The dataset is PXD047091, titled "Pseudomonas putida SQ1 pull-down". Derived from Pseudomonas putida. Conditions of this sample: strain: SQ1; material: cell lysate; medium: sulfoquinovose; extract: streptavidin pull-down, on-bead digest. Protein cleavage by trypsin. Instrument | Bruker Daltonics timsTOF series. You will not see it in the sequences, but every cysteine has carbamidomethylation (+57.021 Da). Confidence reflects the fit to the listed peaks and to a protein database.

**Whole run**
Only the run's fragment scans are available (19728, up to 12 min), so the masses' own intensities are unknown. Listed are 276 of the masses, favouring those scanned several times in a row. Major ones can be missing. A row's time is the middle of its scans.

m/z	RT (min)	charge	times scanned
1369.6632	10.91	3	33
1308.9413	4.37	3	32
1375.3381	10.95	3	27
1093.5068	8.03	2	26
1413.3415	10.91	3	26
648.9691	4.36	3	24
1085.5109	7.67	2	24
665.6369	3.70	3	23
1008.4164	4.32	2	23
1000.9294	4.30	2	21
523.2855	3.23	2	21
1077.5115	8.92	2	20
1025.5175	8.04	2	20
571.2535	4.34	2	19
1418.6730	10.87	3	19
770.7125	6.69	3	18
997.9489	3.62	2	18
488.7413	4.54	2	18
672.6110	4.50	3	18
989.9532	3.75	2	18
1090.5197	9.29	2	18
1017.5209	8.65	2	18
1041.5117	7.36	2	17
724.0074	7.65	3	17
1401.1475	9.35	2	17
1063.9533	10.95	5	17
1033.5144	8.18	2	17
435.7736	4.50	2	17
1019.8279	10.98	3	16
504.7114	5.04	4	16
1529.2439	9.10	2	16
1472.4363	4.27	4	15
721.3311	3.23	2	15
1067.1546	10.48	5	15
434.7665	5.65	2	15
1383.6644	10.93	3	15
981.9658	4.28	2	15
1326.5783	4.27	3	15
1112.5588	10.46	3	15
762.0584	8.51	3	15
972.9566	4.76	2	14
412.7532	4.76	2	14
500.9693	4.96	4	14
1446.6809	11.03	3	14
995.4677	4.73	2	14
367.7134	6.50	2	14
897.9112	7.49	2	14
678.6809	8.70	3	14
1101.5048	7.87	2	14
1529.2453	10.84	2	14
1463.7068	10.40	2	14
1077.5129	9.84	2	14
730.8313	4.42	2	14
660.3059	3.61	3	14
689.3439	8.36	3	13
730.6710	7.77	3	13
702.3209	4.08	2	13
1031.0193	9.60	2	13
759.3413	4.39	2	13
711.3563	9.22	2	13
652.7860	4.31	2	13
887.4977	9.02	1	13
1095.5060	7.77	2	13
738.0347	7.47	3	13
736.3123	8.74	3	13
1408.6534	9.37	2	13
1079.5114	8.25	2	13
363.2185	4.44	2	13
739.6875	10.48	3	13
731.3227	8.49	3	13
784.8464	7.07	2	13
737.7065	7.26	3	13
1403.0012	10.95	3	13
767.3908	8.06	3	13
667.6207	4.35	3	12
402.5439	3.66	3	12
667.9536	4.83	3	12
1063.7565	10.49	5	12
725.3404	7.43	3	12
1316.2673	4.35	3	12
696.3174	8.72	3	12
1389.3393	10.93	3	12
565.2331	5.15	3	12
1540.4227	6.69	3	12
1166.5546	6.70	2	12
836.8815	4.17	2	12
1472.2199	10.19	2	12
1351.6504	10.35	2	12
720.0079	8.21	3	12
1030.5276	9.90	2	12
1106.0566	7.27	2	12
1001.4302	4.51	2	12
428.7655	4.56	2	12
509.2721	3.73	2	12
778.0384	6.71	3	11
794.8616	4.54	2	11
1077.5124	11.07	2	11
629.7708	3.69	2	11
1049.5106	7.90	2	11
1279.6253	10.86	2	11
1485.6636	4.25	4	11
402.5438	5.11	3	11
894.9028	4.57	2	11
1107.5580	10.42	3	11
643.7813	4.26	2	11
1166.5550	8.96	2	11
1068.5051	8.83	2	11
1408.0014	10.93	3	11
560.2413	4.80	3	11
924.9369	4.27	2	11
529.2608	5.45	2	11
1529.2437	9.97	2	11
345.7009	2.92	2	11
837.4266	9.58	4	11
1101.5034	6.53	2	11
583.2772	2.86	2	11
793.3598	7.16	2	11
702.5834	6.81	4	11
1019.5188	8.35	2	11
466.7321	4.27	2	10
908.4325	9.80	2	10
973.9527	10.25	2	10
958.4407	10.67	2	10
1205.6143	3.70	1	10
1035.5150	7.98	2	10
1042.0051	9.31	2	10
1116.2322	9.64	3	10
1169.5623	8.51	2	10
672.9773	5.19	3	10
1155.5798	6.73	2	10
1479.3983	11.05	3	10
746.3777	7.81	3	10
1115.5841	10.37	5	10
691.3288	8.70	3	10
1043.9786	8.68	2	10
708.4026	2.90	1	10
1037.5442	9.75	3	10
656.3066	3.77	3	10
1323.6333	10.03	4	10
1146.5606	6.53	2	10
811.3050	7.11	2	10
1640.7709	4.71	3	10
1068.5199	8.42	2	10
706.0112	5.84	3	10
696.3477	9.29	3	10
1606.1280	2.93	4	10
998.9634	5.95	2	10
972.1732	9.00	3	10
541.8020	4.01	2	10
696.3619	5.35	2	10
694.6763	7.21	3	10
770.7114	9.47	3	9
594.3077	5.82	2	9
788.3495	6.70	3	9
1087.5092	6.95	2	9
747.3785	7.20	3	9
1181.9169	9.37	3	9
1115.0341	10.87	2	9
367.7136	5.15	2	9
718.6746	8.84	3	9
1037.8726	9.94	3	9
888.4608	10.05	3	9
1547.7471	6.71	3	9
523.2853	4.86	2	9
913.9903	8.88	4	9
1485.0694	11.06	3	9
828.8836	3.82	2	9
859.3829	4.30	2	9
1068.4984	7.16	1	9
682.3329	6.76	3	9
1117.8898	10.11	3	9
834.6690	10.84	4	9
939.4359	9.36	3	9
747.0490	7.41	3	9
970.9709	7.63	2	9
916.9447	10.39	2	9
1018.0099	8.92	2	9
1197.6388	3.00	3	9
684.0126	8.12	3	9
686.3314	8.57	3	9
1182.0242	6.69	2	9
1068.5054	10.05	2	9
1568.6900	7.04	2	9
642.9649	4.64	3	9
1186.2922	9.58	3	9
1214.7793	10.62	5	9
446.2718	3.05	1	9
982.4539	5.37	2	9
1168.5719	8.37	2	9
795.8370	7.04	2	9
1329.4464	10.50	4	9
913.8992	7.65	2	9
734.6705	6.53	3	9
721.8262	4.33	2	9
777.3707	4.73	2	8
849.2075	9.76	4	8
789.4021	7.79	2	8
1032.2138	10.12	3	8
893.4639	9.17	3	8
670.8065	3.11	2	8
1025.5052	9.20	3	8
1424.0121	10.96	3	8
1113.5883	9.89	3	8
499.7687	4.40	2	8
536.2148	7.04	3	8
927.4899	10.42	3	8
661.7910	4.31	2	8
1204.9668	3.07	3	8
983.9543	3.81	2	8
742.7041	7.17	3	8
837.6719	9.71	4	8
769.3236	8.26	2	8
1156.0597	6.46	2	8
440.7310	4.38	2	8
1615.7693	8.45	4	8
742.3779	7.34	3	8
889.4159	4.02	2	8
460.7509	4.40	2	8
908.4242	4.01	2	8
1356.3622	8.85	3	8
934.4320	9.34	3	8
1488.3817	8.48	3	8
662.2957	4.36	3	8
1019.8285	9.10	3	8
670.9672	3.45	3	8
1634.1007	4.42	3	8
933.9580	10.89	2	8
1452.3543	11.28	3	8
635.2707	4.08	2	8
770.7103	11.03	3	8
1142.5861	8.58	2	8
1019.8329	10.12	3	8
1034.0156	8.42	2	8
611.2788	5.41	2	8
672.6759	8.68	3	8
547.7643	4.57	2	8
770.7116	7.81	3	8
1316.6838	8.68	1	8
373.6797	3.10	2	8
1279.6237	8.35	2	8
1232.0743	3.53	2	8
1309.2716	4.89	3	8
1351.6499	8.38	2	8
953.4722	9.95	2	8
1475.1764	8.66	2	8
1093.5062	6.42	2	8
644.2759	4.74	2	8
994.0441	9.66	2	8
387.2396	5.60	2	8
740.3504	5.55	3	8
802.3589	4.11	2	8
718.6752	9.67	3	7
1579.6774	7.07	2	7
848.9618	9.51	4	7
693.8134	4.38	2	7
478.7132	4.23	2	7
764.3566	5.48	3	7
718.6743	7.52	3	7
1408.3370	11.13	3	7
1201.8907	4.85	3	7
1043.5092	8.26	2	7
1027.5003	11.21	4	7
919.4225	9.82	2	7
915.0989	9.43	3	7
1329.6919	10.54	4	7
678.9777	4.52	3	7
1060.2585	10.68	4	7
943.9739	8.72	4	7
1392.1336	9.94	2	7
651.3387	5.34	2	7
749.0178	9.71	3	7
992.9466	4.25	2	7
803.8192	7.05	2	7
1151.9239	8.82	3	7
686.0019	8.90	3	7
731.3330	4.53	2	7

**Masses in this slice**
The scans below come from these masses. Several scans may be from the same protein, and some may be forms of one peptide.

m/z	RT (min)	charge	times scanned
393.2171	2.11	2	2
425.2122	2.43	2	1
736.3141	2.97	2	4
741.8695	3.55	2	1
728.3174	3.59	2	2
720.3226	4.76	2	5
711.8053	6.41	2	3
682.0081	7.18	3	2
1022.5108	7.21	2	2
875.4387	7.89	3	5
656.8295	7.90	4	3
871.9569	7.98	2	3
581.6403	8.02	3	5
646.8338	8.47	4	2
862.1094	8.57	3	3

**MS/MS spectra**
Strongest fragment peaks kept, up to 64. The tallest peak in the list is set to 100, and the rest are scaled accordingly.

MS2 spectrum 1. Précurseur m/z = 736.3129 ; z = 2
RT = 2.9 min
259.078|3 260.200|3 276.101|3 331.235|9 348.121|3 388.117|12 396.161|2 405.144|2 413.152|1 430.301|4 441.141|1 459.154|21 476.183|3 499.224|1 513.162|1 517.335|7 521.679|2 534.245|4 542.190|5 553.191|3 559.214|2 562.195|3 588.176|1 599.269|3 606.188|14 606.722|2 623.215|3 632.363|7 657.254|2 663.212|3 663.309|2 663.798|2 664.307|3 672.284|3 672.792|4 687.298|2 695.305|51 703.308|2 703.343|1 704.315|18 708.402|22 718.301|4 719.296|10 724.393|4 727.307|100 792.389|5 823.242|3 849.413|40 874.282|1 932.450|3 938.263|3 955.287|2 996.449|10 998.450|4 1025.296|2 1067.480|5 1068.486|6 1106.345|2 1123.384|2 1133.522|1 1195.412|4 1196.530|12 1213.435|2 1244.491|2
Proposed peptide: QM[+15.9949]EAM[+15.9949]GCDSVAIK (prob. 99%)
Annotation:
259.078 → b2-NH3
260.200 → y2
276.101 → b2
331.235 → y3
348.121 → int(M[+15.9949]EA)
388.117 → b3-NH3
405.144 → b3
430.301 → y4
459.154 → b4-NH3
476.183 → b4
517.335 → y5
534.245 → y10^2
559.214 → b5-CH4SO
606.188 → b5-NH3
623.215 → b5
632.363 → y6
663.212 → b6-NH3
672.284 → y12^2
672.792 → y12^2 iso1
704.315 → precursor-CH4SO^2
727.307 → precursor-H2O^2
792.389 → y7
823.242 → b7-NH3
849.413 → y8
932.450 → y9-CH4SO
938.263 → b8-NH3
955.287 → b8
996.449 → y9
1025.296 → b9-NH3
1067.480 → y10
1123.384 → b10-H2O
1195.412 → b11-NH3
1196.530 → y11

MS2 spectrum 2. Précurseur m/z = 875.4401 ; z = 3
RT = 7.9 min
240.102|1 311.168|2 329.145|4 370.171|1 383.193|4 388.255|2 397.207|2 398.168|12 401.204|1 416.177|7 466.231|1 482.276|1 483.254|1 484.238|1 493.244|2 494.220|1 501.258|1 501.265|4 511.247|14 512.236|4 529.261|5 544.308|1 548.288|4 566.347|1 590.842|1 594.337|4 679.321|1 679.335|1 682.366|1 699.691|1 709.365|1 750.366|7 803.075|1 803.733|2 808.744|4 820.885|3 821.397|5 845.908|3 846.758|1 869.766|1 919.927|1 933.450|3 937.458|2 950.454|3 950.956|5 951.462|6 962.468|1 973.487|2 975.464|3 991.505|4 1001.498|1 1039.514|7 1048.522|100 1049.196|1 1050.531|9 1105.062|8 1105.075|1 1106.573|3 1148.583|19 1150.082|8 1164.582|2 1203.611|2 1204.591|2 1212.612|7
Proposed peptide: AEQSLPVFIHSHDTAGLAAMCQLK (prob. 99%)
Annotation:
329.145 → b3
388.255 → y3
398.168 → b4-H2O
416.177 → b4
501.265 → a5
511.247 → b5-H2O
512.236 → b5-NH3
529.261 → b5
548.288 → y4
594.337 → int(PVFIH)
679.321 → y5
750.366 → y6
808.744 → y22^3
821.397 → y7
845.908 → b16^2
869.766 → precursor-NH3^3
950.454 → y17^2
950.956 → y17^2 iso1
951.462 → y17^2 iso2
973.487 → b19^2
991.505 → y9
1039.514 → y19-H2O^2
1048.522 → y19^2
1105.062 → y20^2
1148.583 → y21^2
1203.611 → y22-H2O^2
1212.612 → y22^2

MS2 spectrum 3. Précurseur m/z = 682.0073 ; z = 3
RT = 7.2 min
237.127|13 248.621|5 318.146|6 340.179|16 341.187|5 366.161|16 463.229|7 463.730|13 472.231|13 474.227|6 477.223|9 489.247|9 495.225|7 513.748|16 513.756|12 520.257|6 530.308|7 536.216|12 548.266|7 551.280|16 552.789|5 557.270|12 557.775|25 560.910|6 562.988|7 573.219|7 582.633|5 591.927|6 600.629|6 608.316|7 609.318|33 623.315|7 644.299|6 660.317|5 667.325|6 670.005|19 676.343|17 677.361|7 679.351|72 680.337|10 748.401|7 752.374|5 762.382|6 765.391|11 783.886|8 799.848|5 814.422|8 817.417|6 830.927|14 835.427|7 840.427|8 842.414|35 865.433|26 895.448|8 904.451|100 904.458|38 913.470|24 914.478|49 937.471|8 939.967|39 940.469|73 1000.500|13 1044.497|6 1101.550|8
Proposed peptide: HAQGTIAYTTSPVHTIEAF (prob. 99%)
Annotation:
237.127 → y2
340.179 → b7^2
366.161 → y3
463.229 → b9-H2O^2
463.730 → b9-NH3^2
472.231 → b9^2
477.223 → b5-H2O
495.225 → b5
513.756 → b10-H2O^2
551.280 → y10^2
557.270 → b11-H2O^2
608.316 → b6
676.343 → precursor-NH3^3
677.361 → int(PVHTIE)
679.351 → b7
814.422 → a8
830.927 → b16-H2O^2
842.414 → b8
895.448 → b17-H2O^2
904.451 → b17^2
913.470 → y8
939.967 → b18^2
940.469 → b18^2 iso1
1000.500 → y9
1044.497 → b10
1101.550 → y10

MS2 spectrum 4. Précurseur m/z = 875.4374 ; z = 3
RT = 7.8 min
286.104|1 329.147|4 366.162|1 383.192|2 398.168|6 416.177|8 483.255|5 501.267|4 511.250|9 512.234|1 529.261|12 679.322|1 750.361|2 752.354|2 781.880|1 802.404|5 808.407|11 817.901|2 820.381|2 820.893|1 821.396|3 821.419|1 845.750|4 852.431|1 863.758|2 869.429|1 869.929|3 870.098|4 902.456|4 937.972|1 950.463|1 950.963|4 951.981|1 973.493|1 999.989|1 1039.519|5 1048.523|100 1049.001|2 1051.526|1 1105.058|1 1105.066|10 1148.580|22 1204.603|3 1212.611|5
The same precursor as scan 2 and at about the same time. The peaks in common include scan 2's y5, y6, y7, y17^2, y19^2, y20^2, y21^2 and y22^2.
Proposed peptide: AEQSLPVFIHSHDTAGLAAMCQLK (prob. 90%)
Annotation:
329.147 → b3
398.168 → b4-H2O
416.177 → b4
501.267 → a5
511.250 → b5-H2O
512.234 → b5-NH3
529.261 → b5
679.322 → y5
750.361 → y6
781.880 → b14^2
808.407 → b15-H2O^2
820.381 → y15^2
821.396 → y7
869.429 → precursor-H2O^3
902.456 → b17^2
937.972 → b18^2
950.463 → y17^2
973.493 → b19^2
999.989 → y18^2
1039.519 → y19-H2O^2
1048.523 → y19^2
1105.066 → y20^2
1148.580 → y21^2
1212.611 → y22^2

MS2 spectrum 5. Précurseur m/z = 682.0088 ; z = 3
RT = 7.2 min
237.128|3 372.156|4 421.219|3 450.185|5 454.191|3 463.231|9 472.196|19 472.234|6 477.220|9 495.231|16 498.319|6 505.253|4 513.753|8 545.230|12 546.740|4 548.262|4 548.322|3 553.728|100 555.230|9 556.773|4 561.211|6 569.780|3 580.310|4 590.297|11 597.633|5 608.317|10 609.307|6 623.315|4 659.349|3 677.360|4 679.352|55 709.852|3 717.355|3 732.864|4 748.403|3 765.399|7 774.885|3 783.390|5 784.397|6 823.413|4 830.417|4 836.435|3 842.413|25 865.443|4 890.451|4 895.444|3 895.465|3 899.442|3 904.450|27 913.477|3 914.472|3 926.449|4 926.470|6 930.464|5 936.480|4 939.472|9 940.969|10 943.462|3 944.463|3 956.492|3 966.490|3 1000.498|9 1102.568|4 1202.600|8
Same precursor as scan 3 and at about the same time. Recurring here: that scan's b5, b6, b7, b8, b9^2, b17^2, y8 and y9.
Proposed peptide: HAQGTIAYTTSPVHTIEAF (prob. 99%)
Annotation:
421.219 → int(SPVH)
463.231 → b9-H2O^2
472.234 → b9^2
477.220 → b5-H2O
495.231 → b5
513.753 → b10-H2O^2
548.322 → int(PVHTI)
590.297 → b6-H2O
608.317 → b6
677.360 → int(PVHTIE)
679.352 → b7
709.852 → y13-H2O^2
717.355 → y6
732.864 → b14^2
783.390 → b15^2
842.413 → b8
895.444 → b17-H2O^2
895.465 → y8-H2O
904.450 → b17^2
913.477 → y8
914.472 → y8 iso1
943.462 → b9
1000.498 → y9
1202.600 → y11

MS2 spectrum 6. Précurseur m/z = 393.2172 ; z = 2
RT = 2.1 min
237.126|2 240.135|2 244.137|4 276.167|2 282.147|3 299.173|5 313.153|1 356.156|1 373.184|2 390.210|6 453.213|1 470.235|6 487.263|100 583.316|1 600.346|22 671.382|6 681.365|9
Proposed peptide: NALPNTR (prob. 99%)
Annotation:
244.137 → y4^2
276.167 → y2
282.147 → b3-NH3
299.173 → b3
313.153 → int(PNT)
373.184 → y3-NH3
390.210 → y3
470.235 → y4-NH3
487.263 → y4
583.316 → y5-NH3
600.346 → y5
671.382 → y6

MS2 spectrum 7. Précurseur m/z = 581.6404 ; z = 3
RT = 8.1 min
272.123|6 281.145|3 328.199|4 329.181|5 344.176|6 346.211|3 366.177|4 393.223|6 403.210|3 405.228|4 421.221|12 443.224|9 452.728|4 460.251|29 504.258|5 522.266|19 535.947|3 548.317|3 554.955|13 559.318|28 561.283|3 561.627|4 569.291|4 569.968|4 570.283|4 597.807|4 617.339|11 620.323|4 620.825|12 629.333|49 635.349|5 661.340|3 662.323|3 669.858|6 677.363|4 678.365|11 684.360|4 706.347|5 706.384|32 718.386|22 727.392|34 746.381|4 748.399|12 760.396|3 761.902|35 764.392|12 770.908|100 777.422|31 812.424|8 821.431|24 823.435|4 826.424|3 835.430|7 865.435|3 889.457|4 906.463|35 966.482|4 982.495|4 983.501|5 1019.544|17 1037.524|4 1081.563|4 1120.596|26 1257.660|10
Proposed peptide: TTSPVHTIEAFVNQAK (prob. 99%)
Annotation:
272.123 → b3-H2O
328.199 → y3-H2O
329.181 → y3-NH3
346.211 → y3
421.221 → int(SPVH)
443.224 → y4-NH3
460.251 → y4
548.317 → int(PVHTI)
559.318 → y5
620.323 → y11-H2O^2
629.333 → y11^2
669.858 → y12-H2O^2
677.363 → int(PVHTIE)
706.347 → b7-H2O
706.384 → y6
718.386 → y13-H2O^2
727.392 → y13^2
760.396 → y7-NH3
761.902 → y14-H2O^2
770.908 → y14^2
777.422 → y7
812.424 → y15-H2O^2
821.431 → y15^2
906.463 → y8
966.482 → b9
1019.544 → y9
1037.524 → b10
1120.596 → y10
1257.660 → y11

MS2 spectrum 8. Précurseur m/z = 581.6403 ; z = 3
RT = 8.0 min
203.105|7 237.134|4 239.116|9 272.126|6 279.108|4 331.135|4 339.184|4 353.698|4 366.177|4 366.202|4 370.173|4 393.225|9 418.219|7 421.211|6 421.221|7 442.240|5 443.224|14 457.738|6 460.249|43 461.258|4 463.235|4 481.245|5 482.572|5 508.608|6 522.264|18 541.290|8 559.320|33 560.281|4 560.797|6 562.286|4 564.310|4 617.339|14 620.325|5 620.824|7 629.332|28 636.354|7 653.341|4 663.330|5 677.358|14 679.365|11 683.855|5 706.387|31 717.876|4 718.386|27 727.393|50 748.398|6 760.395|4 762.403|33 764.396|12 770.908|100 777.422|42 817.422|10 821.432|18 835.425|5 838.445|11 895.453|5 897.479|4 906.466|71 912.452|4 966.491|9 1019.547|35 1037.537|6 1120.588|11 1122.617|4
Same precursor as scan 7 and at about the same time. Shared peaks include that scan's y7, y8, y9, y10, y11^2, y13^2, y14^2 and y15^2.
Proposed peptide: TTSPVHTIEAFVNQAK (prob. 99%)
Annotation:
203.105 → b2
237.134 → int(VH)
239.116 → int(HT)
272.126 → b3-H2O
353.698 → y6^2
421.221 → int(SPVH)
442.240 → y4-H2O
443.224 → y4-NH3
460.249 → y4
559.320 → y5
560.797 → y10^2
620.325 → y11-H2O^2
620.824 → y11-NH3^2
629.332 → y11^2
677.358 → int(PVHTIE)
706.387 → y6
718.386 → y13-H2O^2
727.393 → y13^2
760.395 → y7-NH3
762.403 → y14-NH3^2
770.908 → y14^2
777.422 → y7
821.432 → y15^2
906.466 → y8
966.491 → b9
1019.547 → y9
1037.537 → b10
1120.588 → y10

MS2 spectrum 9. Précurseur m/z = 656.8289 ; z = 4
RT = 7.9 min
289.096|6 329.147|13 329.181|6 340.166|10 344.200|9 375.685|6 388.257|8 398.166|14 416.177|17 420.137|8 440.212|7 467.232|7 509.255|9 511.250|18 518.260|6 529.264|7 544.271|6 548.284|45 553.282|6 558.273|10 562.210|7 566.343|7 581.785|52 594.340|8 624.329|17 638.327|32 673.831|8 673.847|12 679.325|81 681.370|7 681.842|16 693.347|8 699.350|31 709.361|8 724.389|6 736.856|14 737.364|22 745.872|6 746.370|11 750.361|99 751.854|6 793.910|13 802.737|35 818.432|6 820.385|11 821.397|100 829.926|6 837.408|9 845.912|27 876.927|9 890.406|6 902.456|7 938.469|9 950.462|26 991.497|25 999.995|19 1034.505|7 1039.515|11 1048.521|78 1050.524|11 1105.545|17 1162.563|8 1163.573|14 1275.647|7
Same neutral mass as scan 4, in a different charge state and at about the same time. The peaks in common include scan 4's b17^2, y5, y6, y7, y15^2, y17^2, y18^2 and y19^2.
Proposed peptide: AEQSLPVFIHSHDTAGLAAMCQLK (prob. 99%)
Annotation:
289.096 → int(CQ)
329.147 → b3
329.181 → int(QSL)
340.166 → y5^2
375.685 → y6^2
388.257 → y3
398.166 → b4-H2O
416.177 → b4
420.137 → int(MCQ)
511.250 → b5-H2O
529.264 → b5
548.284 → y4
553.282 → b10-NH3^2
594.340 → int(PVFIH)
673.847 → b12^2
679.325 → y5
681.370 → int(PVFIHS)
699.350 → y19^3
750.361 → y6
751.854 → y14^2
820.385 → y15^2
821.397 → y7
845.912 → b16^2
876.927 → y16^2
902.456 → b17^2
950.462 → y17^2
991.497 → y9
999.995 → y18^2
1039.515 → y19-H2O^2
1048.521 → y19^2

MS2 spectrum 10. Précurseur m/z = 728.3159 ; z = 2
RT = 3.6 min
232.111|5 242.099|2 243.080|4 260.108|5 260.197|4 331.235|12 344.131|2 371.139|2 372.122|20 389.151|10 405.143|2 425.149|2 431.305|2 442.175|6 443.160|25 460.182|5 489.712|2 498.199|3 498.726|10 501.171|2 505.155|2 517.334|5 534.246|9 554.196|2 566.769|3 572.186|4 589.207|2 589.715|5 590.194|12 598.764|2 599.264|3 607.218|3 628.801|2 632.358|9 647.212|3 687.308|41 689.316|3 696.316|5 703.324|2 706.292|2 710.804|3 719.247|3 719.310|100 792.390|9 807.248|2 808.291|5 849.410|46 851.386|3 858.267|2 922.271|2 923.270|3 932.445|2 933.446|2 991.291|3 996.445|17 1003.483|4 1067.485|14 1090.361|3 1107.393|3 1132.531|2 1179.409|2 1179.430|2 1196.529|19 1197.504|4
Relative to scan 1, this peptide measures about 15.99 Da lighter. Recurring here: scan 1's y5, y6, y7, y8, y9, y10, y10^2 and y11. Moved by the same mass: scan 1's b2 to 260.108, b3 to 389.151, b4 to 460.182, b5 to 607.218.
Proposed peptide: QMEAM[+15.9949]GCDSVAIK (prob. 99%)
Annotation:
232.111 → a2
242.099 → b2-H2O
243.080 → b2-NH3
260.108 → b2
260.197 → y2
331.235 → y3
371.139 → b3-H2O
372.122 → b3-NH3
389.151 → b3
405.143 → int(EAM[+15.9949]G)
442.175 → b4-H2O
443.160 → b4-NH3
460.182 → b4
498.726 → y9^2
517.334 → y5
534.246 → y10^2
566.769 → y11-CH4SO^2
589.207 → b5-H2O
590.194 → b5-NH3
598.764 → y11^2
599.264 → y11^2 iso1
607.218 → b5
632.358 → y6
647.212 → b6-NH3
696.316 → precursor-CH4SO^2
719.310 → precursor-H2O^2
792.390 → y7
807.248 → b7-NH3
849.410 → y8
922.271 → b8-NH3
932.445 → y9-CH4SO
933.446 → y9-CH4SO iso1
996.445 → y9
1003.483 → y10-CH4SO
1067.485 → y10
1107.393 → b10-H2O
1132.531 → y11-CH4SO
1179.409 → b11-NH3
1196.529 → y11

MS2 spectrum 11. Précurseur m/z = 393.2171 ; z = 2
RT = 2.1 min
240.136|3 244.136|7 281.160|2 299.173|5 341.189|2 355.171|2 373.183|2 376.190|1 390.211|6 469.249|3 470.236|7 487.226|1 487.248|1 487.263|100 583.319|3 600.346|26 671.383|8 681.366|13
Same precursor as scan 6 and at about the same time. The peaks in common include that scan's b3, y3, y4, y4^2, y5 and y6.
Proposed peptide: NALPNTR (prob. 99%)
Annotation:
244.136 → y4^2
281.160 → b3-H2O
299.173 → b3
373.183 → y3-NH3
390.211 → y3
469.249 → y4-H2O
470.236 → y4-NH3
487.263 → y4
583.319 → y5-NH3
600.346 → y5
671.383 → y6

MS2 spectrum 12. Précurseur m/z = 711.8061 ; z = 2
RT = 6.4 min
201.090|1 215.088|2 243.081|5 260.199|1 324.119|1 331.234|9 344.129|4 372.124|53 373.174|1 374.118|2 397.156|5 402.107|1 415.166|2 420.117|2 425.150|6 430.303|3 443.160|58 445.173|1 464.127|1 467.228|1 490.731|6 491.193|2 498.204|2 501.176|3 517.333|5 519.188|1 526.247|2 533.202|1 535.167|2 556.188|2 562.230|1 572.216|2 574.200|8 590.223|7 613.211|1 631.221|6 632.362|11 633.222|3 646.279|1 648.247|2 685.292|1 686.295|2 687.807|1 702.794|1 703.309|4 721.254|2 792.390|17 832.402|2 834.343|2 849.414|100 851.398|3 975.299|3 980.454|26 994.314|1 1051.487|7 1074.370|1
Relative to scan 10, this peptide measures about 33.02 Da lighter. Shared peaks include scan 10's y2, y3, y5, y6, y7 and y8. Shifted by that mass: that scan's b5 to 574.200.
Proposed peptide: [-17.0265]-QMEAMGCDSVAIK (prob. 99%)
Annotation:
243.081 → b2
260.199 → y2
331.234 → y3
344.129 → a3
372.124 → b3
373.174 → int(DSVA)
415.166 → a4
420.117 → int(GCDS)
425.150 → b4-H2O
430.303 → y4
443.160 → b4
464.127 → int(MGCD)
490.731 → y9^2
517.333 → y5
526.247 → y10^2
556.188 → b5-H2O
574.200 → b5
613.211 → b6-H2O
631.221 → b6
632.362 → y6
792.390 → y7
849.414 → y8
975.299 → b9-H2O
980.454 → y9
1051.487 → y10
1074.370 → b10-H2O

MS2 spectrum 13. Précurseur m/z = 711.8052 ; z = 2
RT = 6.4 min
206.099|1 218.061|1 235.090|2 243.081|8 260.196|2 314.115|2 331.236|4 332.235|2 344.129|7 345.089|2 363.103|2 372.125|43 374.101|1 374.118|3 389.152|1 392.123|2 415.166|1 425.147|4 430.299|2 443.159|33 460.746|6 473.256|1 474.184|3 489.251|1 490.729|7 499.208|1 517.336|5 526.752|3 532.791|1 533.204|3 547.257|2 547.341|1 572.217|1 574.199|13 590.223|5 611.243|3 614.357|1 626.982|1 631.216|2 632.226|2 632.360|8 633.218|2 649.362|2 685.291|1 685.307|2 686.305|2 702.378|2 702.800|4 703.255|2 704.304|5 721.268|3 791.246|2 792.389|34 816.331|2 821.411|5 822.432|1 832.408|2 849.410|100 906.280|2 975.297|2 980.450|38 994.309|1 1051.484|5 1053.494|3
The same precursor as scan 12 and at about the same time. Shared peaks include that scan's y4, y5, y6, y7, y8, y9, y9^2 and y10.
Proposed peptide: [-17.0265]-QMEAMGCDSVAIK (prob. 99%)
Annotation:
218.061 → int(GC)
243.081 → b2
260.196 → y2
331.236 → y3
344.129 → a3
372.125 → b3
415.166 → a4
425.147 → b4-H2O
430.299 → y4
443.159 → b4
490.729 → y9^2
517.336 → y5
574.199 → b5
614.357 → y6-H2O
631.216 → b6
632.360 → y6
702.800 → precursor-H2O^2
791.246 → b7
792.389 → y7
849.410 → y8
906.280 → b8
975.297 → b9-H2O
980.450 → y9
1051.484 → y10

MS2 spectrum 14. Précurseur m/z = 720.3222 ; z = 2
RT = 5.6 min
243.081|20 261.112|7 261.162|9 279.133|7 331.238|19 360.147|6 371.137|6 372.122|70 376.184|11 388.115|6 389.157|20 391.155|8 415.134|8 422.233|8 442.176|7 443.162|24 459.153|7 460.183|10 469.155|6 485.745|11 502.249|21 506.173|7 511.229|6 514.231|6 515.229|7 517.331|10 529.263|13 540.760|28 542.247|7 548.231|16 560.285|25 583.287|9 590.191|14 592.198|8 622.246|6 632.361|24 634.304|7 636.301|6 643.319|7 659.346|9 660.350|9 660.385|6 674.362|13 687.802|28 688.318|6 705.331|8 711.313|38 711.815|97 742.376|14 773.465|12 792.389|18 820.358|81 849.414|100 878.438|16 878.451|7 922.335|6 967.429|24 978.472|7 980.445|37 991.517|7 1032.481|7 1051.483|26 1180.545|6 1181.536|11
Compared with scan 10, the neutral mass is about 15.99 Da lighter. The peaks in common include scan 10's b4, y3, y5, y6, y7 and y8. Shifted by that mass: that scan's y9 to 980.445, y10 to 1051.483, y11 to 1180.545.
Proposed peptide: QMEAMGCDSVAIK (prob. 99%)
Annotation:
243.081 → b2-NH3
331.238 → y3
371.137 → b3-H2O
372.122 → b3-NH3
442.176 → b4-H2O
443.162 → b4-NH3
460.183 → b4
517.331 → y5
632.361 → y6
711.313 → precursor-H2O^2
711.815 → precursor-NH3^2
792.389 → y7
849.414 → y8
980.445 → y9
1051.483 → y10
1180.545 → y11

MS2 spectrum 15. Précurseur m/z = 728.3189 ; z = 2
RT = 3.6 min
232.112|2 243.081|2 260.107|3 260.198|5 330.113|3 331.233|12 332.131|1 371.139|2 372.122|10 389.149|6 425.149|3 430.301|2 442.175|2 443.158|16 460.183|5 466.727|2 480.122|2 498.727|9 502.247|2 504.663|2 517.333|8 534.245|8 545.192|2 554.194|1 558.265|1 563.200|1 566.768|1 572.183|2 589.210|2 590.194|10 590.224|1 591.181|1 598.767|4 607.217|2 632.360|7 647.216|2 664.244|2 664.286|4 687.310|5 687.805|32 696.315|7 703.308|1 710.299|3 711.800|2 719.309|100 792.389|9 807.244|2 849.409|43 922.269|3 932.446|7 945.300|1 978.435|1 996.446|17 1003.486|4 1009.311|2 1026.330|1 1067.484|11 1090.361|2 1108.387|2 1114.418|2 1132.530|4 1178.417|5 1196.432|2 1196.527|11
Same precursor as scan 10 and at about the same time. Recurring here: that scan's y7, y8, y9, y9^2, y10, y10^2, y11 and y11^2.
Proposed peptide: QMEAM[+15.9949]GCDSVAIK (prob. 99%)
Annotation:
232.112 → a2
243.081 → b2-NH3
260.107 → b2
260.198 → y2
331.233 → y3
371.139 → b3-H2O
372.122 → b3-NH3
389.149 → b3
430.301 → y4
442.175 → b4-H2O
443.158 → b4-NH3
460.183 → b4
466.727 → y9-CH4SO^2
480.122 → int(M[+15.9949]GCD)
498.727 → y9^2
502.247 → y10-CH4SO^2
517.333 → y5
534.245 → y10^2
566.768 → y11-CH4SO^2
589.210 → b5-H2O
590.194 → b5-NH3
598.767 → y11^2
607.217 → b5
632.360 → y6
647.216 → b6-NH3
664.244 → b6
664.286 → y12^2
696.315 → precursor-CH4SO^2
719.309 → precursor-H2O^2
792.389 → y7
807.244 → b7-NH3
849.409 → y8
922.269 → b8-NH3
932.446 → y9-CH4SO
978.435 → y9-H2O
996.446 → y9
1003.486 → y10-CH4SO
1009.311 → b9-NH3
1026.330 → b9
1067.484 → y10
1132.530 → y11-CH4SO
1178.417 → b11-H2O
1196.432 → b11
1196.527 → y11

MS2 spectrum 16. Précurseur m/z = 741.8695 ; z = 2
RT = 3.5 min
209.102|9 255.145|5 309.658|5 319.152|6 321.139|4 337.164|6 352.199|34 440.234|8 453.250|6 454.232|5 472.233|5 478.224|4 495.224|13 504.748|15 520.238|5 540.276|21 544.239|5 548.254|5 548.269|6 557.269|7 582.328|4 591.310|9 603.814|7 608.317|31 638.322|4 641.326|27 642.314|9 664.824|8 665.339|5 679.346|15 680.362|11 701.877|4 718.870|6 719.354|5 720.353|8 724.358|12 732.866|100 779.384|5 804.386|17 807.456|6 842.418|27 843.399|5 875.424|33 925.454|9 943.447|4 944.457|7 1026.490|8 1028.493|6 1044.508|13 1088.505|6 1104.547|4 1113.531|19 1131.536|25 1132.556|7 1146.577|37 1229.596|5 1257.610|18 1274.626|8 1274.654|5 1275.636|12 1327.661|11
Relative to scan 3, the neutral mass is about 561.28 Da lighter. Shared peaks include scan 3's b5, b6, b7, b8, b9^2 and b10. Moved by the same mass: that scan's y8 to 352.199 (y3 here), y10 to 540.276 (y5 here).
Proposed peptide: HAQGTIAYTTSPVH (prob. 99%)
Annotation:
209.102 → b2
255.145 → y2
319.152 → b3-H2O
337.164 → b3
352.199 → y3
472.233 → b9^2
495.224 → b5
540.276 → y5
557.269 → b11-H2O^2
608.317 → b6
641.326 → y6
664.824 → y13-NH3^2
679.346 → b7
732.866 → precursor-H2O^2
804.386 → y7
842.418 → b8
875.424 → y8
925.454 → b9-H2O
943.447 → b9
1026.490 → b10-H2O
1044.508 → b10
1113.531 → b11-H2O
1131.536 → b11
1146.577 → y11
1257.610 → y12-NH3
1274.626 → y12
1275.636 → y12 iso1
1327.661 → b13

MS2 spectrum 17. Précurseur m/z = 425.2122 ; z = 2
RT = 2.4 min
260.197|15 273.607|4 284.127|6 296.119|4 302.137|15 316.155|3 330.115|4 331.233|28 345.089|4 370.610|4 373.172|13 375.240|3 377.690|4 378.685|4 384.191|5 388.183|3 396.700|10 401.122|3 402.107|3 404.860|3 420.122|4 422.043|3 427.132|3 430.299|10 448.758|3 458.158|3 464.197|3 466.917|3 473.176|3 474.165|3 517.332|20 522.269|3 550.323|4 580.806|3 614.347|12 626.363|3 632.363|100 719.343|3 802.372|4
Against scan 14, the neutral mass is about 590.22 Da lighter. Shared peaks include that scan's y3, y5 and y6.
Proposed peptide: GCDSVAIK (prob. 99%)
Annotation:
260.197 → y2
284.127 → int(DSV-H2O)
302.137 → int(DSV)
331.233 → y3
373.172 → int(DSVA)
388.183 → y7-NH3^2
396.700 → y7^2
402.107 → b4-H2O
420.122 → b4
430.299 → y4
517.332 → y5
614.347 → y6-H2O
632.363 → y6

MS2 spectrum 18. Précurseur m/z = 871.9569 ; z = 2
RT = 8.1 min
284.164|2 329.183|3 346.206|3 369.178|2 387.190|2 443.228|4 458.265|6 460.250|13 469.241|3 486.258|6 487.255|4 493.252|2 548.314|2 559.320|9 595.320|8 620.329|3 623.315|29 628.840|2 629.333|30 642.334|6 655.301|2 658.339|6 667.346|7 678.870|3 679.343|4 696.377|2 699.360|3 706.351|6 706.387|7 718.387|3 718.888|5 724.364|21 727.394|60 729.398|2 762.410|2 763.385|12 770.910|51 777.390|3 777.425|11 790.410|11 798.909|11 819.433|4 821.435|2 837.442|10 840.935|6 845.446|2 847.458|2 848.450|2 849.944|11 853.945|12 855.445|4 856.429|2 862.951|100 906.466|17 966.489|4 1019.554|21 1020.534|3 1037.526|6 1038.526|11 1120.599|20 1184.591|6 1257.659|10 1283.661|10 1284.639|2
Same neutral mass as scan 7, at another charge and at about the same time. The peaks in common include that scan's y8, y9, y10, y11, y11^2, y13^2, y14^2 and y15^2.
Proposed peptide: TTSPVHTIEAFVNQAK (prob. 99%)
Annotation:
329.183 → y3-NH3
346.206 → y3
369.178 → b4-H2O
387.190 → b4
443.228 → y4-NH3
460.250 → y4
486.258 → b5
559.320 → y5
595.320 → a6
620.329 → y11-H2O^2
623.315 → b6
629.333 → y11^2
642.334 → b12^2
678.870 → y12^2
699.360 → b13^2
706.351 → b7-H2O
706.387 → y6
718.387 → y13-H2O^2
718.888 → y13-NH3^2
724.364 → b7
727.394 → y13^2
763.385 → b14^2
770.910 → y14^2
777.425 → y7
798.909 → b15^2
819.433 → b8-H2O
821.435 → y15^2
837.442 → b8
862.951 → precursor-H2O^2
906.466 → y8
966.489 → b9
1019.554 → y9
1037.526 → b10
1120.599 → y10
1184.591 → b11
1257.659 → y11
1283.661 → b12

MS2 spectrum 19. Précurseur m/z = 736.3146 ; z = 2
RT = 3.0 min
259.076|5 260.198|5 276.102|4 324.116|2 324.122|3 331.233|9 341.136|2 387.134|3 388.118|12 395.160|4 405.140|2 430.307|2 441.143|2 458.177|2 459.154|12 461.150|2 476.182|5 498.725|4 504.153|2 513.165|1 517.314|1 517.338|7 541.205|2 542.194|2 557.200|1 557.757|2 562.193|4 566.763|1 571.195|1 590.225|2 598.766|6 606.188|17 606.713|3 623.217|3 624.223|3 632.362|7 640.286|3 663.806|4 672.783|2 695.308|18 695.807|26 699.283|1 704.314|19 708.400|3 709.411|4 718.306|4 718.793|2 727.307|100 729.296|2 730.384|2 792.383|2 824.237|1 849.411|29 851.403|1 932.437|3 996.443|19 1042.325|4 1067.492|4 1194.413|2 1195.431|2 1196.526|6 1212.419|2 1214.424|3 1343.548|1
Same precursor as scan 1 and at about the same time. Shared peaks include that scan's y4, y5, y6, y7, y8, y9, y10 and y11.
Proposed peptide: QM[+15.9949]EAM[+15.9949]GCDSVAIK (prob. 99%)
Annotation:
259.076 → b2-NH3
260.198 → y2
276.102 → b2
331.233 → y3
387.134 → b3-H2O
388.118 → b3-NH3
405.140 → b3
430.307 → y4
458.177 → b4-H2O
459.154 → b4-NH3
476.182 → b4
498.725 → y9^2
517.338 → y5
598.766 → y11^2
606.188 → b5-NH3
623.217 → b5
632.362 → y6
704.314 → precursor-CH4SO^2
727.307 → precursor-H2O^2
792.383 → y7
849.411 → y8
996.443 → y9
1042.325 → b9
1067.492 → y10
1194.413 → b11-H2O
1196.526 → y11
1212.419 → b11
1343.548 → y12

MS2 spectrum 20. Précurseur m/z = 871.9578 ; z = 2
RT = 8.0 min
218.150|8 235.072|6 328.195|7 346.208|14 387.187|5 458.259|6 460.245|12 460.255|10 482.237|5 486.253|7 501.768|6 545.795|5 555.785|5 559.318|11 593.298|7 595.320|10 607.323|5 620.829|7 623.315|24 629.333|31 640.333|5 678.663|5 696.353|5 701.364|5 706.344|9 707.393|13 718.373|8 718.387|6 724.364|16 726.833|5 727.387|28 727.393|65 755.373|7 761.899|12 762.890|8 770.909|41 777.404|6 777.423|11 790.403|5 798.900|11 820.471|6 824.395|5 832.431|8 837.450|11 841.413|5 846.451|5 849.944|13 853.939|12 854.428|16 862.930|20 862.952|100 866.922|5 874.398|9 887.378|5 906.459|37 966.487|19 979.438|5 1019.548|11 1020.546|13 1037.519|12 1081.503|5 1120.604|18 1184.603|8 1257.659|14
Same neutral mass as scan 7, at another charge and at about the same time. Shared peaks include scan 7's y7, y8, y9, y10, y11, y11^2, y13^2 and y14^2.
Proposed peptide: TTSPVHTIEAFVNQAK (prob. 99%)
Annotation:
218.150 → y2
346.208 → y3
387.187 → b4
458.259 → a5
460.255 → y4
486.253 → b5
501.768 → y9-NH3^2
559.318 → y5
595.320 → a6
620.829 → y11-NH3^2
623.315 → b6
629.333 → y11^2
706.344 → b7-H2O
718.387 → y13-H2O^2
724.364 → b7
727.393 → y13^2
761.899 → y14-H2O^2
770.909 → y14^2
777.423 → y7
790.403 → b15-NH3^2
798.900 → b15^2
837.450 → b8
862.952 → precursor-H2O^2
906.459 → y8
966.487 → b9
1019.548 → y9
1020.546 → y9 iso1
1037.519 → b10
1120.604 → y10
1184.603 → b11
1257.659 → y11

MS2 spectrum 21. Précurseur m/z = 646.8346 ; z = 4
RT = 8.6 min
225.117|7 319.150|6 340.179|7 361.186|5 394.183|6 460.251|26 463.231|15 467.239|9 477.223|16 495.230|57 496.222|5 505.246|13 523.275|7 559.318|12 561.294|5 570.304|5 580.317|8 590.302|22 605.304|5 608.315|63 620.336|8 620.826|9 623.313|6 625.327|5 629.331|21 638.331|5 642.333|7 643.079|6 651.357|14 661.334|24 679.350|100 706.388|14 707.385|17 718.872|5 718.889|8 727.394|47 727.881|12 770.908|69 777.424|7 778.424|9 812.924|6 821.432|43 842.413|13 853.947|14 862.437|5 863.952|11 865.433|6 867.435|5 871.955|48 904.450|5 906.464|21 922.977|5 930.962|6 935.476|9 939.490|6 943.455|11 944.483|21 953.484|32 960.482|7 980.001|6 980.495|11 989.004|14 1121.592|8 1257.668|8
Compared with scan 5, this peptide measures about 540.30 Da heavier. Shared peaks include scan 5's b5, b6, b7, b8, b9 and b17^2.
Proposed peptide: HAQGTIAYTTSPVHTIEAFVNQAK (prob. 99%)
Annotation:
319.150 → b3-H2O
340.179 → b7^2
361.186 → int(FVN)
394.183 → b4
460.251 → y4
463.231 → b9-H2O^2
477.223 → b5-H2O
495.230 → b5
559.318 → y5
580.317 → a6
590.302 → b6-H2O
608.315 → b6
629.331 → y11^2
642.333 → precursor-H2O^4
651.357 → a7
661.334 → b7-H2O
679.350 → b7
706.388 → y6
718.872 → y13-NH3^2
727.394 → y13^2
770.908 → y14^2
777.424 → y7
812.924 → y15-NH3^2
821.432 → y15^2
842.413 → b8
871.955 → y16^2
904.450 → b17^2
906.464 → y8
930.962 → b18-H2O^2
943.455 → b9
944.483 → y17-H2O^2
953.484 → y17^2
980.001 → y18-H2O^2
980.495 → y18-NH3^2
989.004 → y18^2

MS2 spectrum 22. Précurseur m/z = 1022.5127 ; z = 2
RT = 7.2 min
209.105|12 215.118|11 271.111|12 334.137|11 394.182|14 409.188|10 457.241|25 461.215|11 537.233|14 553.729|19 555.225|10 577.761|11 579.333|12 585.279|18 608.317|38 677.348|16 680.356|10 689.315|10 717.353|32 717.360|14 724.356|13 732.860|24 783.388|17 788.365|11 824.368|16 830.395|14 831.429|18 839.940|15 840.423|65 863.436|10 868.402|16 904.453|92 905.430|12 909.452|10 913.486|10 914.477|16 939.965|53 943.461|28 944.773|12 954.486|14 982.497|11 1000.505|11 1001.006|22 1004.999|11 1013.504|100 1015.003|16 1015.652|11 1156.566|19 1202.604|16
The same neutral mass as scan 5, at another charge and at about the same time. Recurring here: that scan's b9, b14^2, b15^2, b17^2, y6, y8, y9 and y11.
Proposed peptide: HAQGTIAYTTSPVHTIEAF (prob. 99%)
Annotation:
209.105 → b2
394.182 → b4
608.317 → b6
717.360 → y6
724.356 → b14-NH3^2
732.860 → b14^2
783.388 → b15^2
831.429 → b16-NH3^2
839.940 → b16^2
904.453 → b17^2
909.452 → y17-H2O^2
913.486 → y8
939.965 → b18^2
943.461 → b9
982.497 → y9-H2O
1000.505 → y9
1013.504 → precursor-H2O^2
1202.604 → y11

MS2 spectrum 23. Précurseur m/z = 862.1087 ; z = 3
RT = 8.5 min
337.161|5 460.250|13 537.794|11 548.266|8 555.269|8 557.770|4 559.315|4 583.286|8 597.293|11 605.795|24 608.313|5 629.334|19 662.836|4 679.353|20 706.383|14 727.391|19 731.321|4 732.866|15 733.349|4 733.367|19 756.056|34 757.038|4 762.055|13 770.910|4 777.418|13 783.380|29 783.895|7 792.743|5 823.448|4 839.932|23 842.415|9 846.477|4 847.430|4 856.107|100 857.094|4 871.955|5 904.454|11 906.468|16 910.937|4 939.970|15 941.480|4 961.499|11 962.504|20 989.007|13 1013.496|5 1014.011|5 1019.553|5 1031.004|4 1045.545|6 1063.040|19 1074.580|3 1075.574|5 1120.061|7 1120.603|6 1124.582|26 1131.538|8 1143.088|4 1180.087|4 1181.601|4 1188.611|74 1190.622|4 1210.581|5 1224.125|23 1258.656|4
Same neutral mass as scan 21, at another charge and at about the same time. Recurring here: that scan's y6, y7, y8, y11^2, y13^2, y14^2, y16^2 and y18^2.
Proposed peptide: HAQGTIAYTTSPVHTIEAFVNQAK (prob. 99%)
Annotation:
337.161 → b3
460.250 → y4
557.770 → b11-NH3^2
559.315 → y5
605.795 → b12-H2O^2
608.313 → b6
629.334 → y11^2
679.353 → b7
706.383 → y6
727.391 → y13^2
732.866 → b14^2
733.367 → b14^2 iso1
770.910 → y14^2
777.418 → y7
783.380 → b15^2
792.743 → y22^3
839.932 → b16^2
842.415 → b8
856.107 → precursor-H2O^3
871.955 → y16^2
904.454 → b17^2
906.468 → y8
939.970 → b18^2
989.007 → y18^2
1013.496 → b19^2
1019.553 → y9
1045.545 → y19^2
1063.040 → b20^2
1120.061 → b21^2
1120.603 → y10
1124.582 → y21^2
1131.538 → b11
1180.087 → y22-NH3^2
1188.611 → y22^2
1210.581 → b12-H2O
1224.125 → y23^2

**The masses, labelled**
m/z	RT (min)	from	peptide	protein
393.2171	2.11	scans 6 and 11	NALPNTR	cfiA
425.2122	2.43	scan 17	GCDSVAIK	cfiA
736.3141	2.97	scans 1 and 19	QM[+15.9949]EAM[+15.9949]GCDSVAIK	cfiA
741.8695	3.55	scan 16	HAQGTIAYTTSPVH	cfiA
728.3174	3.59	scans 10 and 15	QMEAM[+15.9949]GCDSVAIK	cfiA
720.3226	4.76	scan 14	QMEAMGCDSVAIK	cfiA
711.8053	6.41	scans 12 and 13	[-17.0265]-QMEAMGCDSVAIK	cfiA
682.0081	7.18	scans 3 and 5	HAQGTIAYTTSPVHTIEAF	cfiA
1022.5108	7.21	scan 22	HAQGTIAYTTSPVHTIEAF	cfiA
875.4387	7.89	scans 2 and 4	AEQSLPVFIHSHDTAGLAAMCQLK	cfiA
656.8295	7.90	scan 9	AEQSLPVFIHSHDTAGLAAMCQLK	cfiA
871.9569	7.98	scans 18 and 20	TTSPVHTIEAFVNQAK	cfiA
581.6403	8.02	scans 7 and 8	TTSPVHTIEAFVNQAK	cfiA
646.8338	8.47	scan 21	HAQGTIAYTTSPVHTIEAFVNQAK	cfiA
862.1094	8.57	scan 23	HAQGTIAYTTSPVHTIEAFVNQAK	cfiA

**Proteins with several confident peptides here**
- Scans 1, 2, 3, 4, 5, 6, 7, 8, 9, 10, 11, 12, 13, 14, 15, 16, 17, 18, 19, 20, 21, 22 and 23: 8 peptides of Oxaloacetate decarboxylase subunit alpha (cfiA, A0A379KF64). These scans cover residues 72-78, 139-175 and 195-218 of its 602 residues.